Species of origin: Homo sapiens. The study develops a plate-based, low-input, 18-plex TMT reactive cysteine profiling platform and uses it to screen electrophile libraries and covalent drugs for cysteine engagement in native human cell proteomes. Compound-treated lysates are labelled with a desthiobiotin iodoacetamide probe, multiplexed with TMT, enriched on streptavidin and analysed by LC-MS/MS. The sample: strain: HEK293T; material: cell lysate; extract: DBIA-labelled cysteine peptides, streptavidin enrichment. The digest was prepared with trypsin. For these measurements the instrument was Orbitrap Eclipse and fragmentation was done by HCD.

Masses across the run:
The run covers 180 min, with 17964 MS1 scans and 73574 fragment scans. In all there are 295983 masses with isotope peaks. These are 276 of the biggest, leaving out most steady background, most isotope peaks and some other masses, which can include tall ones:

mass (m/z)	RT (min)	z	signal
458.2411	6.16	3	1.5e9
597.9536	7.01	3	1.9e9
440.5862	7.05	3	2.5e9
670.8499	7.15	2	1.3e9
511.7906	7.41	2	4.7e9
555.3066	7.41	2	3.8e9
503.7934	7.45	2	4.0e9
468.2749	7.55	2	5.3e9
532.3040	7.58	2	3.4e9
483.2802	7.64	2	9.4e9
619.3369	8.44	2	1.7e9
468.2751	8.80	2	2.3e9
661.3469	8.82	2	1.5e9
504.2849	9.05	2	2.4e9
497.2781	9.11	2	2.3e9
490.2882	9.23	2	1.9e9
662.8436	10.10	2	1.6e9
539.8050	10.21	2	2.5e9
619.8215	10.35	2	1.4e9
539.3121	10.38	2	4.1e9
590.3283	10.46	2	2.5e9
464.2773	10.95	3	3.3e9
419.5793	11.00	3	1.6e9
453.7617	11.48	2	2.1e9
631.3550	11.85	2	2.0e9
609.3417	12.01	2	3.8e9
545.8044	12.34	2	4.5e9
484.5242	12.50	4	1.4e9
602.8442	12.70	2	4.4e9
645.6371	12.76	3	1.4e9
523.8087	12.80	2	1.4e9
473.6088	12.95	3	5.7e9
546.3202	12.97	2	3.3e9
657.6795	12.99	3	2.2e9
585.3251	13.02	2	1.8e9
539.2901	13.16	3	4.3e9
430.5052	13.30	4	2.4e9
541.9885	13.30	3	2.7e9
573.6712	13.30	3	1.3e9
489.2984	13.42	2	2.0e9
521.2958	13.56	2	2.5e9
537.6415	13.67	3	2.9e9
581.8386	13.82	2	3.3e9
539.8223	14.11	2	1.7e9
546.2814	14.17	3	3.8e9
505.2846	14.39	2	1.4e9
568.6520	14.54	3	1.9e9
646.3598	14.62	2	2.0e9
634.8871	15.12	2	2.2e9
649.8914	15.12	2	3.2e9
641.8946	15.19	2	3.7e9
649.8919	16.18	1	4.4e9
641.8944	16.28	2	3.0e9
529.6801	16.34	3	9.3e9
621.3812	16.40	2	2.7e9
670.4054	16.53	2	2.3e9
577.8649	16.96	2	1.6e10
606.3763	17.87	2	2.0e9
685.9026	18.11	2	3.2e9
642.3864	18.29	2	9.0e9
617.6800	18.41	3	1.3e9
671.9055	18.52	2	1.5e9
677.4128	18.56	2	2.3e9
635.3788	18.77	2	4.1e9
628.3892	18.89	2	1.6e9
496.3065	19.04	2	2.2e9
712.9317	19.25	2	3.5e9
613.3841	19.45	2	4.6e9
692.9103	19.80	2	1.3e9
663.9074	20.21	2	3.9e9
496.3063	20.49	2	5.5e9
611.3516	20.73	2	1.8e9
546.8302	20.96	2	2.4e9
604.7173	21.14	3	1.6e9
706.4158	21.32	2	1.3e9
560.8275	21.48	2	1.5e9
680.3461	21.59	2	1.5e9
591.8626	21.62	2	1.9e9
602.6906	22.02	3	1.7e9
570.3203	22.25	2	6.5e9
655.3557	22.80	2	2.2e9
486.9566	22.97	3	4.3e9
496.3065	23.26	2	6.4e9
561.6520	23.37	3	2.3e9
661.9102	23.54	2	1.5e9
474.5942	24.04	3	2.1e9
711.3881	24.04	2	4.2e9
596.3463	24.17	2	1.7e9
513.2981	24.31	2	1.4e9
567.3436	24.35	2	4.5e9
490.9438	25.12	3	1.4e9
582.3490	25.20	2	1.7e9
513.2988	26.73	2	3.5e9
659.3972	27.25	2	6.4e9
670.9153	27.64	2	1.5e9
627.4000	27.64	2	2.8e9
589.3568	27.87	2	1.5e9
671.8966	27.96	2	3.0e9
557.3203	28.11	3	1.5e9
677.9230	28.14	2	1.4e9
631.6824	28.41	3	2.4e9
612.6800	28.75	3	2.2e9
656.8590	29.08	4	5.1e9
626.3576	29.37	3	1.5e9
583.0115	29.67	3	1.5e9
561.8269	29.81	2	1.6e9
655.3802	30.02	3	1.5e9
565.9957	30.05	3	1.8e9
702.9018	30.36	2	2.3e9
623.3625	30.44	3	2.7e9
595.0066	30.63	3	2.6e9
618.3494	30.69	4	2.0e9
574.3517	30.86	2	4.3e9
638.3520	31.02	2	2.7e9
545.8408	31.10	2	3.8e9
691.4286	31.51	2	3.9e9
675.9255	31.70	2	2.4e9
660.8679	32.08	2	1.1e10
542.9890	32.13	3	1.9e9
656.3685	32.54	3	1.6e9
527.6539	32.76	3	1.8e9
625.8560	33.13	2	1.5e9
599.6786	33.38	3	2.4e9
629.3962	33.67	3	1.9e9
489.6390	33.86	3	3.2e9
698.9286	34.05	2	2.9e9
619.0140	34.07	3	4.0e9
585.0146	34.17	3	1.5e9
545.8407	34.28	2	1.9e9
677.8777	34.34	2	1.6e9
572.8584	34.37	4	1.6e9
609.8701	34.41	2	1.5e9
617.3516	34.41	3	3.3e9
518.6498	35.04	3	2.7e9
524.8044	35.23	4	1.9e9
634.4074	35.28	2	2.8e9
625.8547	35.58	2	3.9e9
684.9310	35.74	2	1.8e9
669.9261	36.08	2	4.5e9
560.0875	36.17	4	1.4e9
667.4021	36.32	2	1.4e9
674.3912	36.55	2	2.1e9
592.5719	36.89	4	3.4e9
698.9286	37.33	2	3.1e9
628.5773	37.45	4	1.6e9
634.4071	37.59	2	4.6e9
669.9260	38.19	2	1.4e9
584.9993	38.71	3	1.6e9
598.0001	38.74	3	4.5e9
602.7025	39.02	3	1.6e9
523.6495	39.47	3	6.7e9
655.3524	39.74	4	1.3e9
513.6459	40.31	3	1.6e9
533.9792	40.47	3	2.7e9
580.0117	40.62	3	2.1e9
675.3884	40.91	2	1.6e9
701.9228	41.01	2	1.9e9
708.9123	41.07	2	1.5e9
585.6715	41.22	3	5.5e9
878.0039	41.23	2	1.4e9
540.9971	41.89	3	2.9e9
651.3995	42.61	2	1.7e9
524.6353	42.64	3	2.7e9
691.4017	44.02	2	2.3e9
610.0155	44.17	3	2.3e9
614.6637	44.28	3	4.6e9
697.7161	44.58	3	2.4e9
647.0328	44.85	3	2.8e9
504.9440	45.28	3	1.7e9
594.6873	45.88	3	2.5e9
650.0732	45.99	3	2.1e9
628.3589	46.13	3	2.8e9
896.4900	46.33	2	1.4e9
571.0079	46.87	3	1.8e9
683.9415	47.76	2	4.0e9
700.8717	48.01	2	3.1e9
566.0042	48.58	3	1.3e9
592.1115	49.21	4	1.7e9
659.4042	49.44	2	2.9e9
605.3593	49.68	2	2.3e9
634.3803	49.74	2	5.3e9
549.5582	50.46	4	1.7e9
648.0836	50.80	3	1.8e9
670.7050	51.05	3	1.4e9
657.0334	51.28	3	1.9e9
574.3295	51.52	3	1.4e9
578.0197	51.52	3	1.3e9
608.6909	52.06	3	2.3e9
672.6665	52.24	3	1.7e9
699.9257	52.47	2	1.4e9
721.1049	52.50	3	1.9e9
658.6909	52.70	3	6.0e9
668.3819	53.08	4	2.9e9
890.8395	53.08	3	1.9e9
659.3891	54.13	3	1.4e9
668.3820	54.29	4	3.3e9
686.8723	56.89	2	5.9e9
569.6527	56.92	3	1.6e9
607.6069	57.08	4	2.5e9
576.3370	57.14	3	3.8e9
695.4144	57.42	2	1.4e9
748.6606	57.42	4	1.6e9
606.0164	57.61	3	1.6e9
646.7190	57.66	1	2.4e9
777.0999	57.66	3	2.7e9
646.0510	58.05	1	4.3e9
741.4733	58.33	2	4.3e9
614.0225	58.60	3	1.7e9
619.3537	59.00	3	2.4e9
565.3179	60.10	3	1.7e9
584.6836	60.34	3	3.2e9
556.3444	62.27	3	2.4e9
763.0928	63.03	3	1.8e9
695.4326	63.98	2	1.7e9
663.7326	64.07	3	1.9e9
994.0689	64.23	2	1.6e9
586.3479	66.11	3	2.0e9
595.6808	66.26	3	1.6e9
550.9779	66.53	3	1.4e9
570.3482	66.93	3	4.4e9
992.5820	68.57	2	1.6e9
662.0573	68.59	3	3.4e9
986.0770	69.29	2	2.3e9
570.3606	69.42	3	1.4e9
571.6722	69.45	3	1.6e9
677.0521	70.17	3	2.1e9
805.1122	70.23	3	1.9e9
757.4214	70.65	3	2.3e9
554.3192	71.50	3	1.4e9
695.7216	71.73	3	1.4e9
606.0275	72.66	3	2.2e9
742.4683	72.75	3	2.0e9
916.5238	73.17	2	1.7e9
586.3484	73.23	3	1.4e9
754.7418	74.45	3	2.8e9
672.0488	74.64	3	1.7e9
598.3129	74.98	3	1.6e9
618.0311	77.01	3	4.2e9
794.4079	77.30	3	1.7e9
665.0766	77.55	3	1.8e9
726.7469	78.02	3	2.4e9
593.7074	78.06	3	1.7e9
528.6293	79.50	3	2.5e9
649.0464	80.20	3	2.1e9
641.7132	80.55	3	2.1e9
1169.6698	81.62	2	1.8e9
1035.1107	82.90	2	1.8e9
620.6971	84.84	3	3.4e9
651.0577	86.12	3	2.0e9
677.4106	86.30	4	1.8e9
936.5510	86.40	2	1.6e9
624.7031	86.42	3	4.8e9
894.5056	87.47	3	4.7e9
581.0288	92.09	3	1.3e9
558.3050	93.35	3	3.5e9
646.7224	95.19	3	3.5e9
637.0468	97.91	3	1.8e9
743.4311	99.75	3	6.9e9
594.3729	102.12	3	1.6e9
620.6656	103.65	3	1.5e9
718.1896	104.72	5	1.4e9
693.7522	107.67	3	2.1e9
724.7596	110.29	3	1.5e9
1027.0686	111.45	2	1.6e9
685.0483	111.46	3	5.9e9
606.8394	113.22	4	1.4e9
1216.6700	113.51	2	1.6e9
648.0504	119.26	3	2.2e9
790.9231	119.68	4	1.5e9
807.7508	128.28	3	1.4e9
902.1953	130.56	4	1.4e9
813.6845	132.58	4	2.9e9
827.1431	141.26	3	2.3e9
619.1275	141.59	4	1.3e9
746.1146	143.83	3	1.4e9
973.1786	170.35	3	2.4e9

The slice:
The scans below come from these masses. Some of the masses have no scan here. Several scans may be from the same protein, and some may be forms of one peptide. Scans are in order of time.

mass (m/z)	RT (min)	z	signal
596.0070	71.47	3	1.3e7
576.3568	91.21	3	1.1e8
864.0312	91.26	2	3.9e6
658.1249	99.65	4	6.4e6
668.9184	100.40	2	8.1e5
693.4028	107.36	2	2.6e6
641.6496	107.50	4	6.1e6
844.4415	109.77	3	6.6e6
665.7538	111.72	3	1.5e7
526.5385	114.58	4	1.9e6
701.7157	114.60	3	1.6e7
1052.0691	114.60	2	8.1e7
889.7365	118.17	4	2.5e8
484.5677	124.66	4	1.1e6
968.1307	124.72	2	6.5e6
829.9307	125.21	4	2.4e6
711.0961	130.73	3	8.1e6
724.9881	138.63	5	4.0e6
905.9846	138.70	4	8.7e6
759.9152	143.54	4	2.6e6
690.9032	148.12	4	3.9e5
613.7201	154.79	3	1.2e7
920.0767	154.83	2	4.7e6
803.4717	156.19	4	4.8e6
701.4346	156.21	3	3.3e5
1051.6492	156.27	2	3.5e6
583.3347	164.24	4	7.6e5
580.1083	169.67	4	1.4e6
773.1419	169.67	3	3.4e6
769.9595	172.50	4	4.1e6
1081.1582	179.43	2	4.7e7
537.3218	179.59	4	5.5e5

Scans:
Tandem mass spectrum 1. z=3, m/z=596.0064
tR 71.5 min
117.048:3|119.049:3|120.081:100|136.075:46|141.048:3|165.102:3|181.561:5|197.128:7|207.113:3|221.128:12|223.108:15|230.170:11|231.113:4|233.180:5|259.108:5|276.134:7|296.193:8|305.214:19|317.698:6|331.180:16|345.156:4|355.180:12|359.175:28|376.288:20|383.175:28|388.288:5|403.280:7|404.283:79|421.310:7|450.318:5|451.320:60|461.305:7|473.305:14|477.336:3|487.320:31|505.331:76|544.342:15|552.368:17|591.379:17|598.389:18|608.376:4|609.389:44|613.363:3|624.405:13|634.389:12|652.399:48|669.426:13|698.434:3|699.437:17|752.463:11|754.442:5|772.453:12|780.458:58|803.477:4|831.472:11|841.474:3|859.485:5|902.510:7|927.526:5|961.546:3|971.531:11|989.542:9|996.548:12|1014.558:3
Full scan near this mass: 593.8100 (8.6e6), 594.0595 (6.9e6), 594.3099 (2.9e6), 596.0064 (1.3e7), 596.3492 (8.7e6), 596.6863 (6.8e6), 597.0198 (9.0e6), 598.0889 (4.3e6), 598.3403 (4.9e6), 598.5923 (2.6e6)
Rank 1: (+304.21)-VTFQFSYGTK(+304.21)
ID confidence: 99%
Alternatives: none
Interpreted peaks:
120.08 immonium F
136.08 immonium Y
276.13 FQ internal
296.19 y3-H2O++
305.21 tag ion
376.29 a1
404.28 b1
451.32 y1
477.34 a2
487.32 b2-H2O
505.33 b2
552.37 y2
591.38 y3-H2O
609.39 y3
624.41 a3
634.39 b3-H2O
652.40 b3
752.46 a4
754.44 y4-H2O
772.45 y4
780.46 b4
841.47 y5-H2O
859.49 y5
927.53 b5
996.55 b6-H2O
1014.56 b6

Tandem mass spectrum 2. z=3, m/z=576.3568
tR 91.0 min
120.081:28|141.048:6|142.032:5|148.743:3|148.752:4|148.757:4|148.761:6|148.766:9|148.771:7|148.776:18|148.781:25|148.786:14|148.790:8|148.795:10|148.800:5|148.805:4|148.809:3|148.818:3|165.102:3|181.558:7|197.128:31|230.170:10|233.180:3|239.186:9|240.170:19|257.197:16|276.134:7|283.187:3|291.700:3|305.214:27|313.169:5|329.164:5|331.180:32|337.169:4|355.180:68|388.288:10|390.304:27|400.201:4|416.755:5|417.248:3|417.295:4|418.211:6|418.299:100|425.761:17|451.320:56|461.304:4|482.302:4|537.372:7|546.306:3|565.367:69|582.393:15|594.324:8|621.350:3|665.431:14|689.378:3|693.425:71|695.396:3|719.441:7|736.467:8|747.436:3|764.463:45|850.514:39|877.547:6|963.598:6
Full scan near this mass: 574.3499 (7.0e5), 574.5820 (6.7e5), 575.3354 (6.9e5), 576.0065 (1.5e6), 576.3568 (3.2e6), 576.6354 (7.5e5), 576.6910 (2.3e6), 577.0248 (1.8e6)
Rank 1: (+304.21)-LFQ(+0.98)RALQNK(+304.21)
ID confidence: 85%
Alternatives: anything else (confidence 15%)
Interpreted peaks:
120.08 immonium F
283.19 y2++
305.21 tag ion
390.30 a1
416.76 b4-H2O++
417.25 b4-NH3++
418.30 b1
425.76 b4++
451.32 y1
537.37 a2
565.37 b2
693.43 y3
850.51 b4
877.55 y5

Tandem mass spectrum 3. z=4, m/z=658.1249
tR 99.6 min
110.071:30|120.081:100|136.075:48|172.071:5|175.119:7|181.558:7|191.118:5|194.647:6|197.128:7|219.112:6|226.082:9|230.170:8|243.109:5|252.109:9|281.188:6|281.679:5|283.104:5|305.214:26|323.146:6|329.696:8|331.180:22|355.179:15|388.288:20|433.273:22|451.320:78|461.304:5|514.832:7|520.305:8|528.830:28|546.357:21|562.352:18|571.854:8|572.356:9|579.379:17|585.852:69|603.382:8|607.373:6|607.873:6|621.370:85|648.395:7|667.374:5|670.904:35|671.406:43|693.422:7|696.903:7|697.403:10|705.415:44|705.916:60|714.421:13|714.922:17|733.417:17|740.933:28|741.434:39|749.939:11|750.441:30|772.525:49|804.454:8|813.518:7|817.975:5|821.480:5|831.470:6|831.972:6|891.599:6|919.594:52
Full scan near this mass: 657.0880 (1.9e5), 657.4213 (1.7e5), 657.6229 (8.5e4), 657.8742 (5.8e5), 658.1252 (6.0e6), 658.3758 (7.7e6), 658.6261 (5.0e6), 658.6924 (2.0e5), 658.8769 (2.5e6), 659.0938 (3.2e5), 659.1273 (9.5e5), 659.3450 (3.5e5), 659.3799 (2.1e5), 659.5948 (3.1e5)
Rank 1: (+304.21)-QLLLFHNAVSAYFAGNQK(+304.21)
ID confidence: 99%
Alternatives: none
Interpreted peaks:
110.07 immonium H
120.08 immonium F
136.08 immonium Y
172.07 GN internal
191.12 FA-CO internal
219.11 FA internal
243.11 NQ internal
252.11 HN internal
281.68 y2-NH3++
305.21 tag ion
323.15 HNA internal
433.27 b1
451.32 y1
528.83 b6++
546.36 b2
562.35 y2-NH3
579.38 y2
585.85 b7++
621.37 b8++
670.90 b9++
671.41 b9++ isotope
693.42 y3
705.42 b10-H2O++
705.92 b10-H2O++ isotope
714.42 b10++
714.92 b10++ isotope
733.42 y4-NH3
740.93 b11-H2O++
741.43 b11-H2O++ isotope
749.94 b11++
750.44 y4
772.53 b4
804.45 y5-NH3
821.48 y5
831.47 b12++
831.97 b12++ isotope
891.60 a5
919.59 b5

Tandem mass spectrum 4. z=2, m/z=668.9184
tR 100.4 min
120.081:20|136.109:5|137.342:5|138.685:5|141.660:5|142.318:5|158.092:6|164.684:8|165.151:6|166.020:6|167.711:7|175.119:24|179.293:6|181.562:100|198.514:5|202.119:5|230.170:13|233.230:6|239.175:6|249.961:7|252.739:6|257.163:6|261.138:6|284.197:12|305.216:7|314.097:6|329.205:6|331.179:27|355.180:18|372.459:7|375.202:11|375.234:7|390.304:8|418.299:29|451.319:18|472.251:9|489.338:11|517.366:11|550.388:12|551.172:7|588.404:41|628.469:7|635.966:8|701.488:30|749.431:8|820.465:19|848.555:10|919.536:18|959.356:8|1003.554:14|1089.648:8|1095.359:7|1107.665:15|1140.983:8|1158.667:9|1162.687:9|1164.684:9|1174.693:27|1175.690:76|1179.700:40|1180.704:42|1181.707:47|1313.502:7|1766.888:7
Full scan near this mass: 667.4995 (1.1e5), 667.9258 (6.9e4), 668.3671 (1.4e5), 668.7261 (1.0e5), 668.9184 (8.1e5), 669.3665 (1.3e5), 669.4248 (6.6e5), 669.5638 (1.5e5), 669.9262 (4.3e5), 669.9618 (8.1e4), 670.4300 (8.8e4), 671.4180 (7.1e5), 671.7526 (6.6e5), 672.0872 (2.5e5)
Rank 1: (+304.21)-LVAIFNLSR
ID confidence: 99%
Alternatives: none
Interpreted peaks:
120.08 immonium F
158.09 y1-NH3
175.12 y1
284.20 VAI internal
305.22 tag ion
375.20 IFN internal
375.23 y3
390.30 a1
418.30 b1
472.25 y4-NH3
517.37 b2
588.40 b3
701.49 b4
749.43 y6
820.47 y7
848.56 b5
919.54 y8

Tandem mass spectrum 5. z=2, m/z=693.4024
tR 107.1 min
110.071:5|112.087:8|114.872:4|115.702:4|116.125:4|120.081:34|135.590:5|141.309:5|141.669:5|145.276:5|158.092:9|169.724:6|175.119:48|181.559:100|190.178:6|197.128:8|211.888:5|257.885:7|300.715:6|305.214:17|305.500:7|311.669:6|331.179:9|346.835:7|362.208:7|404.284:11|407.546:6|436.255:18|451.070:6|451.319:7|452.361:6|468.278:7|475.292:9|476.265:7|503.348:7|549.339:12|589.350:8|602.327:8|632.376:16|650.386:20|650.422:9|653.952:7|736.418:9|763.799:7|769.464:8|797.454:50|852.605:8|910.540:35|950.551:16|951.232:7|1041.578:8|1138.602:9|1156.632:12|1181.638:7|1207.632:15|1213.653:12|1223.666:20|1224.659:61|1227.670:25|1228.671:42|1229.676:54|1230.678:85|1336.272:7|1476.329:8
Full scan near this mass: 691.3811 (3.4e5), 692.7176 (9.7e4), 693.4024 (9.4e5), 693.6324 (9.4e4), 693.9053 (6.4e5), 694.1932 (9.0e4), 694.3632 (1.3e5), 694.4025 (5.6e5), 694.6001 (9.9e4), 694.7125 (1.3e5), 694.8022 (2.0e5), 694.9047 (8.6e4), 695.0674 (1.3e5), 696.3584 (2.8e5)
Rank 1: (+304.21)-MLTFIMVAR
ID confidence: 99%
Alternatives: none
Interpreted peaks:
112.09 immonium R-NH3
120.08 immonium F
158.09 y1-NH3
175.12 y1
305.21 tag ion
362.21 LTF internal
436.26 b1
475.29 LTFI internal
476.27 y4
549.34 b2
589.35 y5
632.38 b3-H2O
650.39 b3
736.42 y6
769.46 a4
797.45 b4
910.54 b5
950.55 y8
1041.58 b6

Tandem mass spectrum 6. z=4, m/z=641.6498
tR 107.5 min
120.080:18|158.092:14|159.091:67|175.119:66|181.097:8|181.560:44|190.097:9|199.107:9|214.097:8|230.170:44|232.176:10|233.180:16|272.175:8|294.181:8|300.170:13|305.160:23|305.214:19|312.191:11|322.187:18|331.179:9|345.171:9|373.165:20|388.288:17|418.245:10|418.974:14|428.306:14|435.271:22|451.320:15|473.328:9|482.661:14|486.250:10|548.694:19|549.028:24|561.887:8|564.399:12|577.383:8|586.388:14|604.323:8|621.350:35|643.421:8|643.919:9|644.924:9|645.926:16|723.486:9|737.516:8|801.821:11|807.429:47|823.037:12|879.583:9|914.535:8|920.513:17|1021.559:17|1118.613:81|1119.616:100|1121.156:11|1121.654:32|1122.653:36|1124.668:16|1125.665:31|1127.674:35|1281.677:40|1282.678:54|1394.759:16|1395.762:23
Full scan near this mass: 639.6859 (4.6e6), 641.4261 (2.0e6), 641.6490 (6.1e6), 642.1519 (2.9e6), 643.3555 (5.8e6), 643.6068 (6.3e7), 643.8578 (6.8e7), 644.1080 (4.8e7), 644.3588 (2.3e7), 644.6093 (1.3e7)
Rank 1: (+304.21)-K(+304.21)K(+304.21)IYPTIWWLFR
ID confidence: 99%
Alternatives: none
Interpreted peaks:
120.08 immonium F
158.09 y1-NH3
159.09 immonium W
175.12 y1
181.10 PT-H2O internal
199.11 PT internal
272.18 IW-CO internal
294.18 PTI-H2O internal
300.17 IW internal
305.16 y2-NH3
305.21 tag ion
312.19 PTI internal
322.19 y2
345.17 WW-CO internal
373.17 WW internal
418.25 y3-NH3
428.31 b3+++
435.27 y3
482.66 b4+++
486.25 IWW internal
548.69 b6+++
549.03 b6+++ isotope
586.39 b7+++
604.32 y4-NH3
621.35 y4
723.49 b4++
737.52 b1
807.43 y5
920.51 y6
1021.56 y7
1118.61 y8
1119.62 y8 isotope
1281.68 y9
1282.68 y9 isotope
1394.76 y10
1395.76 y10 isotope

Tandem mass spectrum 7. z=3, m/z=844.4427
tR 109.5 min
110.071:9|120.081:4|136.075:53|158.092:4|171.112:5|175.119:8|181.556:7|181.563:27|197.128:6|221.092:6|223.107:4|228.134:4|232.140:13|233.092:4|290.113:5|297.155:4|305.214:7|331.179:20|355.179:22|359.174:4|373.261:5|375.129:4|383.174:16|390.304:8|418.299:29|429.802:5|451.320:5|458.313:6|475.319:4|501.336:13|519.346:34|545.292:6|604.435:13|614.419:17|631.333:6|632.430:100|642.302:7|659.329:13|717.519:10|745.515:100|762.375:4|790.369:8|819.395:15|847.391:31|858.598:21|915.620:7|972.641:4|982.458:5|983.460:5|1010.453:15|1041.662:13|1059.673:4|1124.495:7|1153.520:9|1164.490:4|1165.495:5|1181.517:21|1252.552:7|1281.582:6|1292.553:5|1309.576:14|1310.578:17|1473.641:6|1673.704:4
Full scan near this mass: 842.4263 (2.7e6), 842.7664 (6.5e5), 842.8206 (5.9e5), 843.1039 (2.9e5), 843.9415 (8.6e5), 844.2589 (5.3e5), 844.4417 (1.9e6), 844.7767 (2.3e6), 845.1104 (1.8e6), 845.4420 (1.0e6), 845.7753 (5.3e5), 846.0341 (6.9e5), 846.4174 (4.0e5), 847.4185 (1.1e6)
Rank 1: no reliable match

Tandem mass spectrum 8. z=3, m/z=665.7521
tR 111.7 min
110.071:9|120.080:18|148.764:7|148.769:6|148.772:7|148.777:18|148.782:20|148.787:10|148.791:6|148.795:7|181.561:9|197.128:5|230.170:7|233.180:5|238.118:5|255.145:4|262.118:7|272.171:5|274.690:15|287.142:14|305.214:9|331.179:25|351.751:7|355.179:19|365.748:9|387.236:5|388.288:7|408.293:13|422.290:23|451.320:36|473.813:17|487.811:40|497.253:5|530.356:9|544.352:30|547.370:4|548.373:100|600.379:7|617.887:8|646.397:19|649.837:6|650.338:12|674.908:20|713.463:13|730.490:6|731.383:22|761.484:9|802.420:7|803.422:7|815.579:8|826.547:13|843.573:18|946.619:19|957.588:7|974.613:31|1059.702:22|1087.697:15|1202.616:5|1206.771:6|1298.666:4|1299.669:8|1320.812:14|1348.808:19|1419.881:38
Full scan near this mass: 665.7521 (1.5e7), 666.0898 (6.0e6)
Rank 1: (+304.21)-RGVLLMLFGGVPK(+304.21)
ID confidence: 99%
Alternatives: none
Interpreted peaks:
120.08 immonium F
197.13 VP internal
262.12 FGG internal
274.69 y2++
305.21 tag ion
365.75 b4++
422.29 b5++
451.32 y1
487.81 b6++
544.35 b7++
548.37 y2
600.38 b3-NH3
617.89 b8++
646.40 b9++
674.91 b10++
713.46 b4-NH3
730.49 b4
761.48 y5
815.58 a5
826.55 b5-NH3
843.57 b5
946.62 a6
957.59 b6-NH3
974.61 b6
1059.70 a7
1087.70 b7
1320.81 a10
1348.81 b10

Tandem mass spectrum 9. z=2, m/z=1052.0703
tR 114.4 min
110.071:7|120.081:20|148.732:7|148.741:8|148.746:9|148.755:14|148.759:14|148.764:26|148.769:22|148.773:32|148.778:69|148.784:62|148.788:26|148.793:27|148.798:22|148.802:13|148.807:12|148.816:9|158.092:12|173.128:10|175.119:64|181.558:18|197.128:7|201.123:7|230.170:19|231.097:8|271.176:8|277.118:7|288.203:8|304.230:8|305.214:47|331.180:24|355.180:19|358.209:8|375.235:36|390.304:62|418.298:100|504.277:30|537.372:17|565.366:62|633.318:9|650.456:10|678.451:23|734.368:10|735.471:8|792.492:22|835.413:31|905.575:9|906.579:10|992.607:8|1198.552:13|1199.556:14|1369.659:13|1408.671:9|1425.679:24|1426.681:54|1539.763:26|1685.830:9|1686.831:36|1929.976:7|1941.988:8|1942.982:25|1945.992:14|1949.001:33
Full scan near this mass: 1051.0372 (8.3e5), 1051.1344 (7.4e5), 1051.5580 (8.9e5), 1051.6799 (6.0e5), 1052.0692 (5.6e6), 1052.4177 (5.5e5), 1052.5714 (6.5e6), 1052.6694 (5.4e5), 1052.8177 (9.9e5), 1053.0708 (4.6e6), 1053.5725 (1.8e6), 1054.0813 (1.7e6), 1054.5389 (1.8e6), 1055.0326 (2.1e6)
Rank 1: (+304.21)-LFIGGLSFETTEESLR
ID confidence: 99%
Alternatives: none
Interpreted peaks:
120.08 immonium F
158.09 y1-NH3
173.13 LS-CO internal
175.12 y1
201.12 LS internal
231.10 ET internal
271.18 y2-NH3
277.12 FE internal
288.20 y2
305.21 tag ion
358.21 y3-NH3
375.24 y3
390.30 a1
418.30 b1
504.28 y4
537.37 a2
565.37 b2
633.32 y5
650.46 a3
678.45 b3
734.37 y6
735.47 b4
792.49 b5
835.41 y7
905.58 b6
906.58 b6 isotope
992.61 b7
1198.55 y10
1199.56 y10 isotope
1425.68 y13
1685.83 y15

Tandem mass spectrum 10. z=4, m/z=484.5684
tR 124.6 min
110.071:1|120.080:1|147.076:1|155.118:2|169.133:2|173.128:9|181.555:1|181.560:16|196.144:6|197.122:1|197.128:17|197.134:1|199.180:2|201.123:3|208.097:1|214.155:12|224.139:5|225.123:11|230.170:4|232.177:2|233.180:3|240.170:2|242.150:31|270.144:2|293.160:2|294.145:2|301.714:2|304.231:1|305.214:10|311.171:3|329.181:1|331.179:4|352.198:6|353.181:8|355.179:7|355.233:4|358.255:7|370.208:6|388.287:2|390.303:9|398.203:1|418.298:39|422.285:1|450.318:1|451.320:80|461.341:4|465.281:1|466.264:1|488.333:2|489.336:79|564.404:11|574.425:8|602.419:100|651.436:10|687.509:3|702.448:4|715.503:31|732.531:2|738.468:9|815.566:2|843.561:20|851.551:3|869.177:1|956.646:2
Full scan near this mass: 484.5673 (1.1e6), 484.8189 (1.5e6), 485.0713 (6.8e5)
Rank 1: (+304.21)-LALIQLQISSIK(+304.21)
ID confidence: 99%
Alternatives: none
Interpreted peaks:
173.13 IS-CO internal
201.12 IS internal
214.16 IQ-CO internal
242.15 IQ internal
305.21 tag ion
311.17 QIS-H2O internal
329.18 QIS internal
355.23 LIQ internal
370.21 QLQ internal
390.30 a1
418.30 b1
451.32 y1
461.34 a2
489.34 b2
564.40 y2
574.43 a3
602.42 b3
651.44 y3
687.51 a4
715.50 b4
738.47 y4
815.57 a5
843.56 b5
851.55 y5
956.65 b6

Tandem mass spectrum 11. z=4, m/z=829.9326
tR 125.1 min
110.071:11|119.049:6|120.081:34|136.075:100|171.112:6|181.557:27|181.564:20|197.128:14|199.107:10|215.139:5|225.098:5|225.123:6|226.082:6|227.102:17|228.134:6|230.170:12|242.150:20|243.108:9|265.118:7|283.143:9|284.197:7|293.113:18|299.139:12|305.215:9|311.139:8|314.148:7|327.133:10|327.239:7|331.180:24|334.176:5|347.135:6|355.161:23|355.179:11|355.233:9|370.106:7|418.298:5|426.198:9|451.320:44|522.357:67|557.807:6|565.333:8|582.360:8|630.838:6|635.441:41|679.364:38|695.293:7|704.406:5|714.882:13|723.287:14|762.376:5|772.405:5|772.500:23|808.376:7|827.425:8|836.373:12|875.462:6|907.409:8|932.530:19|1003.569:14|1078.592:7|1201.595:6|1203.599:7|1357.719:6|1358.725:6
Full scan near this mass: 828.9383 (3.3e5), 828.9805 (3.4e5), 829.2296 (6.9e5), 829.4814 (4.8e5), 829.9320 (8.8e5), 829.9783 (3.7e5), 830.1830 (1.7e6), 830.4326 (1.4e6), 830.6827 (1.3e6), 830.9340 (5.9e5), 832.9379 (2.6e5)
Rank 1: LGLALNYSVFYYEIQNAPEQAC(+57.02)HLAK(+304.21)
ID confidence: 99%
Alternatives: none
Interpreted peaks:
110.07 immonium H
120.08 immonium F
136.08 immonium Y
171.11 b2
199.11 PE-CO internal
227.10 PE internal
228.13 LN internal
242.15 IQ internal
243.11 QN internal
265.12 YE-CO internal
283.14 FY-CO internal
284.20 b3
293.11 YE internal
299.14 YY-CO internal
305.22 tag ion
311.14 FY internal
314.15 QNA internal
327.13 YY internal
327.24 a4
334.18 SVF internal
355.16 PEQ internal
355.23 b4
426.20 APEQ internal
451.32 y1
522.36 y2
557.81 y7-NH3++
565.33 b6-NH3
582.36 b6
630.84 y8++
635.44 y3
679.36 y9++
714.88 y10++
723.29 PEQAC(+57.02)H internal
772.50 y4
827.43 y12-NH3++
932.53 y5
1003.57 y6
1078.59 b10
1357.72 y9
1358.73 y9 isotope

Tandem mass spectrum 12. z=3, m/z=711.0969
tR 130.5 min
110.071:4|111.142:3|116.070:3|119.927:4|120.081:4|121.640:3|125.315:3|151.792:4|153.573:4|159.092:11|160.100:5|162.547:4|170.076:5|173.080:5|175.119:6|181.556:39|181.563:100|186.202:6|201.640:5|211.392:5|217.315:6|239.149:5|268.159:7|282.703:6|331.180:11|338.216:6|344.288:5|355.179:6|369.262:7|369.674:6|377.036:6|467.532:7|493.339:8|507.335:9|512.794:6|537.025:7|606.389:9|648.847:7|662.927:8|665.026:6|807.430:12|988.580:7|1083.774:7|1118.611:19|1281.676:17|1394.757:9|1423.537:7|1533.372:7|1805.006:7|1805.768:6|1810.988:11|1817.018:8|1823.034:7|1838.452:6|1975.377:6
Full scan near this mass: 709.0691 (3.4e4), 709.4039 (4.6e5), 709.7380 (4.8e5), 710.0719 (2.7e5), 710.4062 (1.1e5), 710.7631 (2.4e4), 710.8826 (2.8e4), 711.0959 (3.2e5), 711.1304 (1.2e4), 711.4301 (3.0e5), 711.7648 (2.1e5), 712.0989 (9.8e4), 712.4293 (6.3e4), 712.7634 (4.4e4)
Compared with scan 6, this peptide measures about 432.30 Da lighter. The peaks in common include scan 6's y1, y5, y8, y9 and y10. Shifted by that mass, divided by the ion's charge: that scan's b4++ to 507.34 (b3++ here).
Rank 1: (+304.21)-K(+304.21)IYPTIWWLFR
ID confidence: 99%
Alternatives: none
Interpreted peaks:
120.08 immonium F
159.09 immonium W
175.12 y1
369.26 b1++
507.34 b3++
606.39 b5++
662.93 b6++
807.43 y5
1118.61 y8
1281.68 y9
1394.76 y10

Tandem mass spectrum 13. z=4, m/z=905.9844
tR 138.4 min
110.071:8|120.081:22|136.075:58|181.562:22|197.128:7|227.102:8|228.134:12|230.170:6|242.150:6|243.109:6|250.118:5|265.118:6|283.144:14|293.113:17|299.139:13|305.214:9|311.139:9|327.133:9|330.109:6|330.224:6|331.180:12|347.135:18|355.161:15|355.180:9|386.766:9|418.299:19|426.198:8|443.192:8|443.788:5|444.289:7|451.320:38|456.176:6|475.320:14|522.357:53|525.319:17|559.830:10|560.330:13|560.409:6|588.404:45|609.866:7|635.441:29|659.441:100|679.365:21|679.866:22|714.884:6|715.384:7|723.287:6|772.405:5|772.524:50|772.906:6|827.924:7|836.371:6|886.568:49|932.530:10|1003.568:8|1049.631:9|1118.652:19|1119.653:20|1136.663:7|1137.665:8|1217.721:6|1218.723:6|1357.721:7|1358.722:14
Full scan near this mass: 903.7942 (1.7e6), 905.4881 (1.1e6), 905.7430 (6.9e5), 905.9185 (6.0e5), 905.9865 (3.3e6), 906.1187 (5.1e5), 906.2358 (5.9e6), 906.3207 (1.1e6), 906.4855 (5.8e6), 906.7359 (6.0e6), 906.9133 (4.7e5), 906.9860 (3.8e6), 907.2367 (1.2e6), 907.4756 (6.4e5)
Relative to scan 11, this peptide measures about 304.21 Da heavier. Recurring here: scan 11's y1, y2, y3, y5, y6, y9, y9++ and y10++. Shifted by that mass: scan 11's b2 to 475.32, b3 to 588.40, b4 to 659.44, b6 to 886.57.
Rank 1: (+304.21)-LGLALNYSVFYYEIQNAPEQAC(+57.02)HLAK(+304.21)
ID confidence: 99%
Alternatives: none
Interpreted peaks:
110.07 immonium H
120.08 immonium F
136.08 immonium Y
227.10 PE internal
228.13 LN internal
242.15 IQ internal
243.11 QN internal
265.12 YE-CO internal
283.14 FY-CO internal
293.11 YE internal
299.14 YY-CO internal
305.21 tag ion
311.14 FY internal
327.13 YY internal
355.16 PEQ internal
418.30 b1
426.20 APEQ internal
451.32 y1
456.18 YYE internal
475.32 b2
522.36 y2
560.41 a3
588.40 b3
635.44 y3
659.44 b4
679.37 y9++
679.87 y9++ isotope
714.88 y10++
715.38 y10++ isotope
723.29 PEQAC(+57.02)H internal
772.52 b5
886.57 b6
932.53 y5
1003.57 y6
1049.63 b7
1118.65 b8-H2O
1119.65 b8-H2O isotope
1136.66 b8
1137.67 b8 isotope
1217.72 b9-H2O
1218.72 b9-H2O isotope
1357.72 y9

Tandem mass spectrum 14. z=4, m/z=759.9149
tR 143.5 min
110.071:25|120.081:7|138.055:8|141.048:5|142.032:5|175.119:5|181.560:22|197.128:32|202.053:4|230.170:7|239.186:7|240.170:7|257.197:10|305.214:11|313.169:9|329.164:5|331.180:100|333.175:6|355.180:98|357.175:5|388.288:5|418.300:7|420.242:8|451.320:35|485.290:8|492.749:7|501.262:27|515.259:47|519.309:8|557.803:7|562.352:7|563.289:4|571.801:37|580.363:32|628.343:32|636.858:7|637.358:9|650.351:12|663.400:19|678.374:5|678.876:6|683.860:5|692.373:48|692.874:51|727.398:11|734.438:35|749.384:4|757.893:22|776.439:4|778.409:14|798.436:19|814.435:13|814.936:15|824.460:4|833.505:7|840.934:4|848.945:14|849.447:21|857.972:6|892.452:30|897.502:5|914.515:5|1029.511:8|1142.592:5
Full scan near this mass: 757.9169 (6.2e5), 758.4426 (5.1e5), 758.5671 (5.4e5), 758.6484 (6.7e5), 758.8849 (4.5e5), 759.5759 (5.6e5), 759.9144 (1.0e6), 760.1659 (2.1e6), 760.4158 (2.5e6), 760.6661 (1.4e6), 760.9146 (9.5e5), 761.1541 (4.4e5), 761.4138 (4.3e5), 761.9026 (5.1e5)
Rank 1: (+304.21)-DVMQNHLLQMLC(+57.02)LVAMEK(+304.21)PAS
ID confidence: 90%
Alternatives: none
Interpreted peaks:
110.07 immonium H
305.21 tag ion
420.24 b1
515.26 b6++
519.31 b2
563.29 b7-NH3++
571.80 b7++
628.34 b8++
650.35 b3
683.86 b9-NH3++
692.37 b9++
692.87 b9++ isotope
749.38 b10-NH3++
757.89 b10++
778.41 b4
814.44 b11++
814.94 b11++ isotope
892.45 b5
1029.51 b6
1142.59 b7

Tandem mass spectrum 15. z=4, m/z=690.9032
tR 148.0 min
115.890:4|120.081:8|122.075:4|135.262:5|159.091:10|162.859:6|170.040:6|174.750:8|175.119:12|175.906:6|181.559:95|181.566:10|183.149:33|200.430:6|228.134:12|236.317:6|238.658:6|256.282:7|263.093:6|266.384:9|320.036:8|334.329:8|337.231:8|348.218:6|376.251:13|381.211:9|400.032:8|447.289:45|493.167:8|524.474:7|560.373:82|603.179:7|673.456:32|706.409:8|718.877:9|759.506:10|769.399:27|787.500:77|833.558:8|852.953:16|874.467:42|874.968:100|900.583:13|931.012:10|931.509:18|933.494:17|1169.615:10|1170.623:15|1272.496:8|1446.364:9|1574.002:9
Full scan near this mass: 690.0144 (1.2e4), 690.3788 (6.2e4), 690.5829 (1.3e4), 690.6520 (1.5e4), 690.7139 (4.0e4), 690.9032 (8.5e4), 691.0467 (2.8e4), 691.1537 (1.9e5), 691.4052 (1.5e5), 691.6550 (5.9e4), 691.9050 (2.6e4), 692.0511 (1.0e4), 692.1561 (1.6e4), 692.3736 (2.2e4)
Rank 1: (+304.21)-AAILNLLPITSYPRPQVTWFR
ID confidence: 99%
Alternatives: none
Interpreted peaks:
120.08 immonium F
159.09 immonium W
175.12 y1
228.13 LN internal
376.25 b1
447.29 b2
560.37 b3
673.46 b4
718.88 y11++
759.51 a5
769.40 y12++
787.50 b5
874.47 y14++
900.58 b6
931.01 y15++
931.51 y15++ isotope
933.49 y7
1169.62 y9-NH3

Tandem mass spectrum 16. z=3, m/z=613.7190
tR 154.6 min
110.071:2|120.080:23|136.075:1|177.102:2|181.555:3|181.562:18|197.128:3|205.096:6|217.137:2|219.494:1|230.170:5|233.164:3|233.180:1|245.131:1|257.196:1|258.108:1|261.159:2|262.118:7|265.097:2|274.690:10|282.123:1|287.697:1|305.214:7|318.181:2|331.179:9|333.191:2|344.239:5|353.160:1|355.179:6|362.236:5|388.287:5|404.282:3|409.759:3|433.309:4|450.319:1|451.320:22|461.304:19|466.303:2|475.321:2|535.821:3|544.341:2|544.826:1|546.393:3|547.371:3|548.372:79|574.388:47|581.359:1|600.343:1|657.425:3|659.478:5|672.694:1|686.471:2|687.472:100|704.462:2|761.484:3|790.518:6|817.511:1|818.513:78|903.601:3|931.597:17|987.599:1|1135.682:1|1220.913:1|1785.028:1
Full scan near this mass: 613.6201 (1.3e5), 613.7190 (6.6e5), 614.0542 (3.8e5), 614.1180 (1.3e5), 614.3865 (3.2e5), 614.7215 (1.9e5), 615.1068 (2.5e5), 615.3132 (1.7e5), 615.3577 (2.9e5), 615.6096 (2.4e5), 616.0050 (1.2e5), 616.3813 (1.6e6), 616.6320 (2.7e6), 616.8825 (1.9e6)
Against scan 8, the neutral mass is about 156.10 Da lighter. Recurring here: that scan's y1, y2, y2++ and y5. Moved by the same mass: scan 8's b4 to 574.39 (b3 here), b5 to 687.47 (b4 here), b6 to 818.51 (b5 here), b7 to 931.60 (b6 here).
Rank 1: (+304.21)-GVLLMLFGGVPK(+304.21)
ID confidence: 99%
Alternatives: none
Interpreted peaks:
120.08 immonium F
177.10 FG-CO internal
197.13 VP internal
205.10 FG internal
217.14 LM-CO internal
233.16 LF-CO internal
245.13 LM internal
261.16 LF internal
262.12 FGG internal
274.69 y2++
305.21 tag ion
318.18 LFG internal
362.24 b1
433.31 a2
451.32 y1
461.30 b2
546.39 a3
548.37 y2
574.39 b3
659.48 a4
687.47 b4
704.46 y4
761.48 y5
790.52 a5
818.51 b5
903.60 a6
931.60 b6
1135.68 b8

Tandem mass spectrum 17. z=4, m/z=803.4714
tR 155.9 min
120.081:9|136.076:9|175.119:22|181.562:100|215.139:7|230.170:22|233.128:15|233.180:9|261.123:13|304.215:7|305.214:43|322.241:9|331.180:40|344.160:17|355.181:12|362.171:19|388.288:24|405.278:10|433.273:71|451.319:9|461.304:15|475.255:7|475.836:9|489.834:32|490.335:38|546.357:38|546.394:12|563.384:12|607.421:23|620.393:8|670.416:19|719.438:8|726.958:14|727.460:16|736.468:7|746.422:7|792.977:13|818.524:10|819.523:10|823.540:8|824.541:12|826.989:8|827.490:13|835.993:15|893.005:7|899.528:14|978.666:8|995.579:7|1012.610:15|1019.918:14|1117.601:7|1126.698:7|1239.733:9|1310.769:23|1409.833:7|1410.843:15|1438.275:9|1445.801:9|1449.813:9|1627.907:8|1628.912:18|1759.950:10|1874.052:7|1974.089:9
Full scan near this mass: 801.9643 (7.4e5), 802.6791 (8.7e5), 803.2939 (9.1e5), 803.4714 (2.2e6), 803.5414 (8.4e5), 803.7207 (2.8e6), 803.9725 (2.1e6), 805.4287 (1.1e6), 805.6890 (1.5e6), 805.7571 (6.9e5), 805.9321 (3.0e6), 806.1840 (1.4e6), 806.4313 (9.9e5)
Rank 1: (+304.21)-QIK(+304.21)PYTLMSMVANLLYEK(+304.21)R
ID confidence: 99%
Alternatives: none
Interpreted peaks:
136.08 immonium Y
175.12 y1
304.22 y2++
305.21 tag ion
344.16 PYT-H2O internal
362.17 PYT internal
405.28 a1
433.27 b1
475.26 PYTL internal
489.83 b3++
490.34 b3++ isotope
546.36 b2
607.42 y2
670.42 b6++
719.44 y3-NH3
726.96 b7++
727.46 b7++ isotope
736.47 y3
826.99 b9-H2O++
827.49 b9-H2O++ isotope
835.99 b9++
893.01 b10-NH3++
899.53 y4
978.67 b3
995.58 y5-NH3
1012.61 y5
1239.73 y7
1310.77 y8
1409.83 y9
1627.91 y11

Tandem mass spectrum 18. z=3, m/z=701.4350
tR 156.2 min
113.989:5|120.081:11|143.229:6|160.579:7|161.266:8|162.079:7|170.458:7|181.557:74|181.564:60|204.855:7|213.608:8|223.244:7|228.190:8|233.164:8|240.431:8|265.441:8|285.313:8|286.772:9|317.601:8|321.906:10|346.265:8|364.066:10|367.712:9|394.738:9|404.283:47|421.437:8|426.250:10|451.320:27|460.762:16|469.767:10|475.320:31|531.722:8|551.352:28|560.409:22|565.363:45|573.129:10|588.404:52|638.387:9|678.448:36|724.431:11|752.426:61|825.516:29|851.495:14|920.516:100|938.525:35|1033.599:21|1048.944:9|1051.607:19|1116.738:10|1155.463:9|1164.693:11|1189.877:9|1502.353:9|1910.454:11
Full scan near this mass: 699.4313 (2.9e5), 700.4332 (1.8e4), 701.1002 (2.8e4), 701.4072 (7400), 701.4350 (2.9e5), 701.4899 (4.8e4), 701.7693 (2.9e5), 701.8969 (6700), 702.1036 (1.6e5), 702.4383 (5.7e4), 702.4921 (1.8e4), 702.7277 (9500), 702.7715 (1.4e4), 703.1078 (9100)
Rank 1: (+304.21)-VFSNVSIILFLNK(+304.21)
ID confidence: 99%
Alternatives: none
Interpreted peaks:
120.08 immonium F
404.28 b1
451.32 y1
551.35 b2
565.36 y2
638.39 b3
678.45 y3
724.43 a4
752.43 b4
825.52 y4
851.50 b5
920.52 b6-H2O
938.53 b6
1033.60 b7-H2O
1051.61 b7
1164.69 b8

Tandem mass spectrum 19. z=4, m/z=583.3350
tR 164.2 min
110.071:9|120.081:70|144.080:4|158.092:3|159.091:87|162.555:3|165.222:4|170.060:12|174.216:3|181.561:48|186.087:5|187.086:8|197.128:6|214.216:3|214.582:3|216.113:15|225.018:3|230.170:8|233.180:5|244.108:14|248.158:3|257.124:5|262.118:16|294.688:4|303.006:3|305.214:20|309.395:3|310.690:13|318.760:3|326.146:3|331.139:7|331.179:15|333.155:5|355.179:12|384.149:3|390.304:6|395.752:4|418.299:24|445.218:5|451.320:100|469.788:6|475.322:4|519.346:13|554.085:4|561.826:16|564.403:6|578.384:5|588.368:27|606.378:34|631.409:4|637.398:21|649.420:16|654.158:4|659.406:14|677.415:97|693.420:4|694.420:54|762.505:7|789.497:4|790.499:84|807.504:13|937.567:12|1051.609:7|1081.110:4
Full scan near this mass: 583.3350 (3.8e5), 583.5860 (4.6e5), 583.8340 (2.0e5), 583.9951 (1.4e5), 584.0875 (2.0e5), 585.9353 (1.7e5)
Rank 1: (+304.21)-LTSALFNAASGWLGWK(+304.21)
ID confidence: 99%
Alternatives: none
Interpreted peaks:
120.08 immonium F
158.09 NA-CO internal
159.09 immonium W
186.09 NA internal
216.11 GW-CO internal
244.11 GW internal
257.12 NAA internal
262.12 FN internal
305.21 tag ion
310.69 y2-NH3++
331.14 SGW internal
333.16 FNA internal
390.30 a1
418.30 b1
451.32 y1
519.35 b2
578.38 a3
588.37 b3-H2O
606.38 b3
637.40 y2
649.42 a4
659.41 b4-H2O
677.42 b4
694.42 y3
762.51 a5
789.50 y4-H2O
790.50 b5
807.50 y4
937.57 b6
1051.61 b7

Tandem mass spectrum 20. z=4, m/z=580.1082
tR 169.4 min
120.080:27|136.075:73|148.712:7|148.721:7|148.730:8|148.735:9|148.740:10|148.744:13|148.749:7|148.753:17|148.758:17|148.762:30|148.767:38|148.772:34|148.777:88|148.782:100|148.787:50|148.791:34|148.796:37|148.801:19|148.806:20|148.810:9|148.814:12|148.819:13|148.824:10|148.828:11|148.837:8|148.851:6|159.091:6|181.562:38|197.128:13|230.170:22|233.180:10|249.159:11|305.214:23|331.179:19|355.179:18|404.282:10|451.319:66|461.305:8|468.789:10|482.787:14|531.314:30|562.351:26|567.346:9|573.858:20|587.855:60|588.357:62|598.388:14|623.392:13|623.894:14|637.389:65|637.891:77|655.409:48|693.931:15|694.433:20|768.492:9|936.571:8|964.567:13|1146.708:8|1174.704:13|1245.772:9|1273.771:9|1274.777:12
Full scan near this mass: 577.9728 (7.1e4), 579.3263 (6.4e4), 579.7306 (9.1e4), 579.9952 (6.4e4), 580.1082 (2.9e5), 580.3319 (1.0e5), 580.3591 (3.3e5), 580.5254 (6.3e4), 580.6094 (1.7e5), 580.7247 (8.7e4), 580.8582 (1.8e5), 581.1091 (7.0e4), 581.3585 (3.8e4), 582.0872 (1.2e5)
Rank 1: (+304.21)-RWGFIPLVIYLGFK(+304.21)
ID confidence: 99%
Alternatives: none
Interpreted peaks:
120.08 immonium F
136.08 immonium Y
159.09 immonium W
305.21 tag ion
451.32 y1
482.79 b5++
531.31 b6++
587.86 b7++
588.36 b7++ isotope
598.39 y2
637.39 b8++
637.89 b8++ isotope
655.41 y3
693.93 b9++
694.43 b9++ isotope
768.49 y4
936.57 a5
964.57 b5
1146.71 a7
1174.70 b7
1245.77 a8
1273.77 b8
1274.78 b8 isotope

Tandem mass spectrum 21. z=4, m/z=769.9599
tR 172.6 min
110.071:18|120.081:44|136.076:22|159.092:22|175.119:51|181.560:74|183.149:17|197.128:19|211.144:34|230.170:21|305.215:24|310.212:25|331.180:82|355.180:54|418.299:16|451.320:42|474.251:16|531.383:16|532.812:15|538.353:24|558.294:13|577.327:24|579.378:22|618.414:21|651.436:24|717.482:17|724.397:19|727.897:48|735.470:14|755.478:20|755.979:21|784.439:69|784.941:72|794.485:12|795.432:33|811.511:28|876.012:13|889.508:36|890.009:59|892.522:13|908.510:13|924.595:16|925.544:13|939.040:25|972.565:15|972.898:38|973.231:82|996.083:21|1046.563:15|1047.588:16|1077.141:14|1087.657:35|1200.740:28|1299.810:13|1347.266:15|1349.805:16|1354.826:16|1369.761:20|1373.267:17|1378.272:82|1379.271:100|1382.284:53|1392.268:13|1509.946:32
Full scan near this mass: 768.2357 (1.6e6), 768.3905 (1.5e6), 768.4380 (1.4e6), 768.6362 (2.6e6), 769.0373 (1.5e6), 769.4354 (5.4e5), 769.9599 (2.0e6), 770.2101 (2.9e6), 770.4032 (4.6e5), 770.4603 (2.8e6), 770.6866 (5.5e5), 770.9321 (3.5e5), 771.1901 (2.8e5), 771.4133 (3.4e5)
Rank 1: (+304.21)-GSQFAIRWGFIPLVIYLGFK(+304.21)R
ID confidence: 99%
Alternatives: none
Interpreted peaks:
120.08 immonium F
136.08 immonium Y
159.09 immonium W
175.12 y1
305.22 tag ion
310.21 PLV internal
532.81 b7++
577.33 b3
724.40 b4
727.90 b10++
755.48 y10++
755.98 y10++ isotope
784.44 b11++
784.94 b11++ isotope
794.49 y4-NH3
795.43 b5
811.51 y4
889.51 b13++
890.01 b13++ isotope
908.51 b6
924.60 y5
939.04 b14++
1047.59 b7-NH3
1087.66 y6
1200.74 y7
1299.81 y8
1509.95 y10

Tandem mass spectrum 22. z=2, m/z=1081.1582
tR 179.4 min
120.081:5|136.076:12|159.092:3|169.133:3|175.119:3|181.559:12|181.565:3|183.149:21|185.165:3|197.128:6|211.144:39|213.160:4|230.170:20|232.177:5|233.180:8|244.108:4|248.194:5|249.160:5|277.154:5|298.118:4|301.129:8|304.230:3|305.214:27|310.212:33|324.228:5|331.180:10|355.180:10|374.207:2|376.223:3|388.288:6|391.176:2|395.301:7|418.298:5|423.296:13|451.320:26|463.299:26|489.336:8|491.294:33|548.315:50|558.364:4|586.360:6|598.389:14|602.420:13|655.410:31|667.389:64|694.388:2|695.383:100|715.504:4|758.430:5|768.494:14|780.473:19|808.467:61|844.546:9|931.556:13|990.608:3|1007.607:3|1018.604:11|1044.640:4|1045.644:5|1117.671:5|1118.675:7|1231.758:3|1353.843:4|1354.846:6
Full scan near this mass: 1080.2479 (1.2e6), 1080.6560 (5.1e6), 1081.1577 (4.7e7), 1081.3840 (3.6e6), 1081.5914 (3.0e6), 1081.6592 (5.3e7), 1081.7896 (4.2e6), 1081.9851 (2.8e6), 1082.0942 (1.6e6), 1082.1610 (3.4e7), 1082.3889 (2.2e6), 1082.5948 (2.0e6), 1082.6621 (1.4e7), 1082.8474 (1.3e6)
Compared with scan 20, the neutral mass is about 156.10 Da lighter. Shared peaks include scan 20's y1, y2, y3 and y4. Shifted by that mass: scan 20's b5 to 808.47 (b4 here), b7 to 1018.60 (b6 here), b8 to 1117.67 (b7 here).
Rank 1: (+304.21)-WGFIPLVIYLGFK(+304.21)
ID confidence: 99%
Alternatives: none
Interpreted peaks:
120.08 immonium F
136.08 immonium Y
159.09 immonium W
183.15 IP-CO internal
185.17 LV-CO internal
211.14 IP internal
213.16 LV internal
249.16 IY-CO internal
277.15 IY internal
305.21 tag ion
310.21 PLV internal
324.23 IPL internal
376.22 VIY internal
423.30 IPLV internal
451.32 y1
463.30 a1
491.29 b1
548.32 b2
586.36 PLVIY internal
598.39 y2
655.41 y3
667.39 a3
695.38 b3
768.49 y4
780.47 a4
808.47 b4
931.56 y5
990.61 a6
1018.60 b6
1044.64 y6
1117.67 b7
1353.84 y9
1354.85 y9 isotope

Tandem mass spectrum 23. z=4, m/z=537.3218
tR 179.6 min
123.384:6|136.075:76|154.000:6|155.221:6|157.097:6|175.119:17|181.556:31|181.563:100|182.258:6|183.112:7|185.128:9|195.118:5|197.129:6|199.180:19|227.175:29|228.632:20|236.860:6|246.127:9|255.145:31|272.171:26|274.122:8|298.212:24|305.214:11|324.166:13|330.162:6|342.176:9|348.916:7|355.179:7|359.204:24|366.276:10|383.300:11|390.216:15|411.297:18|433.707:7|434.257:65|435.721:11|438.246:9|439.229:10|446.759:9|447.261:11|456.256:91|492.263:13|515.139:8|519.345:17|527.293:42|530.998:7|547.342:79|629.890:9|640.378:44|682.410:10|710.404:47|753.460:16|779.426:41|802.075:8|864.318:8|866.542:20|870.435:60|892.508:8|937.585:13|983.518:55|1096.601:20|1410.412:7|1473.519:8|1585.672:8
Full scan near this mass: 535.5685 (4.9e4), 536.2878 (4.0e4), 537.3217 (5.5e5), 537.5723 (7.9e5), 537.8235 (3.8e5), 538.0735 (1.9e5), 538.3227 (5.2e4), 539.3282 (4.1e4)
Rank 1: (+304.21)-ELYC(+57.02)LLLALLLAPSPR
ID confidence: 99%
Alternatives: none
Interpreted peaks:
136.08 immonium Y
175.12 y1
185.13 LA internal
199.18 LL-CO internal
227.18 LL internal
228.63 y4++
246.13 C(+57.02)L-CO internal
255.15 y2-NH3
272.17 y2
274.12 C(+57.02)L internal
298.21 LLA internal
305.21 tag ion
342.18 y3-NH3
359.20 y3
411.30 LLLA internal
434.26 b1
438.25 y4-H2O
439.23 y4-NH3
456.26 y4
519.35 a2
527.29 y5
547.34 b2
640.38 y6
682.41 a3
710.40 b3
753.46 y7
866.54 y8
870.44 b4
937.59 y9
983.52 b5
1096.60 b6

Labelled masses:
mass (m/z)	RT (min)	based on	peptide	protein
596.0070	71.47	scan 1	(+304.21)-VTFQFSYGTK(+304.21)	SAMM50
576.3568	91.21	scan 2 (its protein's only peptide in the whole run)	(+304.21)-LFQ(+0.98)RALQNK(+304.21)	DYNC2H1 (rests on one peptide)
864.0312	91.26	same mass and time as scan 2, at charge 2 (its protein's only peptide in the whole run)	(+304.21)-LFQ(+0.98)RALQNK(+304.21)	DYNC2H1 (rests on one peptide)
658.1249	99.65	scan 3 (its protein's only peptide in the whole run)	(+304.21)-QLLLFHNAVSAYFAGNQK(+304.21)	ARFIP2 (rests on one peptide)
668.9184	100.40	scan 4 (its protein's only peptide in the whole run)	(+304.21)-LVAIFNLSR	DYNC2H1 (rests on one peptide)
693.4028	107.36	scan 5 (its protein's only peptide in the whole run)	(+304.21)-MLTFIMVAR	CAND2 (rests on one peptide)
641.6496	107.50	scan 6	(+304.21)-K(+304.21)K(+304.21)IYPTIWWLFR	G6PD
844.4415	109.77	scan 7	no label	-
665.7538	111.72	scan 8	(+304.21)-RGVLLMLFGGVPK(+304.21)	MCM6
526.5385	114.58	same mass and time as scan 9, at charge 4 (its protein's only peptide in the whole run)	(+304.21)-LFIGGLSFETTEESLR	HNRNPA2B1 (rests on one peptide)
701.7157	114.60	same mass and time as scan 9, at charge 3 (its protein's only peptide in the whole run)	(+304.21)-LFIGGLSFETTEESLR	HNRNPA2B1 (rests on one peptide)
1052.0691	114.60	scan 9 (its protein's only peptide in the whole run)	(+304.21)-LFIGGLSFETTEESLR	HNRNPA2B1 (rests on one peptide)
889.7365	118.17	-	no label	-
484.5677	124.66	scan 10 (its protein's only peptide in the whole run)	(+304.21)-LALIQLQISSIK(+304.21)	NIT2 (rests on one peptide)
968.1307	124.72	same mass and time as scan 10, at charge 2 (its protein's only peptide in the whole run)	(+304.21)-LALIQLQISSIK(+304.21)	NIT2 (rests on one peptide)
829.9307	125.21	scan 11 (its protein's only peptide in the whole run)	LGLALNYSVFYYEIQNAPEQAC(+57.02)HLAK(+304.21)	YWHAG (rests on one peptide)
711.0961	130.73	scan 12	(+304.21)-K(+304.21)IYPTIWWLFR	G6PD
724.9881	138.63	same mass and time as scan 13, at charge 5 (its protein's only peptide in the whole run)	(+304.21)-LGLALNYSVFYYEIQNAPEQAC(+57.02)HLAK(+304.21)	YWHAG (rests on one peptide)
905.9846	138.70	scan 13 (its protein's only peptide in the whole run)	(+304.21)-LGLALNYSVFYYEIQNAPEQAC(+57.02)HLAK(+304.21)	YWHAG (rests on one peptide)
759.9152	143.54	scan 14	(+304.21)-DVMQNHLLQMLC(+57.02)LVAMEK(+304.21)PAS	G6PD
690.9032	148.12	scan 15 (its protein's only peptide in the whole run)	(+304.21)-AAILNLLPITSYPRPQVTWFR	SDK1 (rests on one peptide)
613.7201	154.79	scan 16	(+304.21)-GVLLMLFGGVPK(+304.21)	MCM6
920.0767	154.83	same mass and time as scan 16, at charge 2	(+304.21)-GVLLMLFGGVPK(+304.21)	MCM6
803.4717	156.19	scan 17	(+304.21)-QIK(+304.21)PYTLMSMVANLLYEK(+304.21)R	PSMB3
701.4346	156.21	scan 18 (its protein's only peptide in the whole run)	(+304.21)-VFSNVSIILFLNK(+304.21)	GNA13 (rests on one peptide)
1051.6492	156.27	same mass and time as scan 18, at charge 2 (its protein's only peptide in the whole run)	(+304.21)-VFSNVSIILFLNK(+304.21)	GNA13 (rests on one peptide)
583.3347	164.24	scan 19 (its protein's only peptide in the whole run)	(+304.21)-LTSALFNAASGWLGWK(+304.21)	RAB3GAP2 (rests on one peptide)
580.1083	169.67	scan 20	(+304.21)-RWGFIPLVIYLGFK(+304.21)	TOMM7
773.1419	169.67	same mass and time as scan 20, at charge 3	(+304.21)-RWGFIPLVIYLGFK(+304.21)	TOMM7
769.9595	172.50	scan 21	(+304.21)-GSQFAIRWGFIPLVIYLGFK(+304.21)R	TOMM7
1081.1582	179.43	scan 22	(+304.21)-WGFIPLVIYLGFK(+304.21)	TOMM7
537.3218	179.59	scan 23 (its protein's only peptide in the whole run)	(+304.21)-ELYC(+57.02)LLLALLLAPSPR	PELP1 (rests on one peptide)

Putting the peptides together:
- Scans 2 and 4: 2 peptides of Cytoplasmic dynein 2 heavy chain 1 (DYNC2H1, Q8NCM8). These scans cover residues 1845-1853 and 3526-3534 of its 4307 residues.
- Scans 6, 12 and 14: 3 peptides of Glucose-6-phosphate 1-dehydrogenase (G6PD, P11413). These scans cover residues 46-57 and 258-278 of its 515 residues.
- Scans 8 and 16: 2 peptides of DNA replication licensing factor MCM6 (MCM6, Q14566). These scans cover residues 366-378 of its 821 residues.
- Scans 20, 21 and 22: 3 peptides of Mitochondrial import receptor subunit TOM7 homolog (TOMM7, Q9P0U1). These scans cover residues 18-38 of its 55 residues.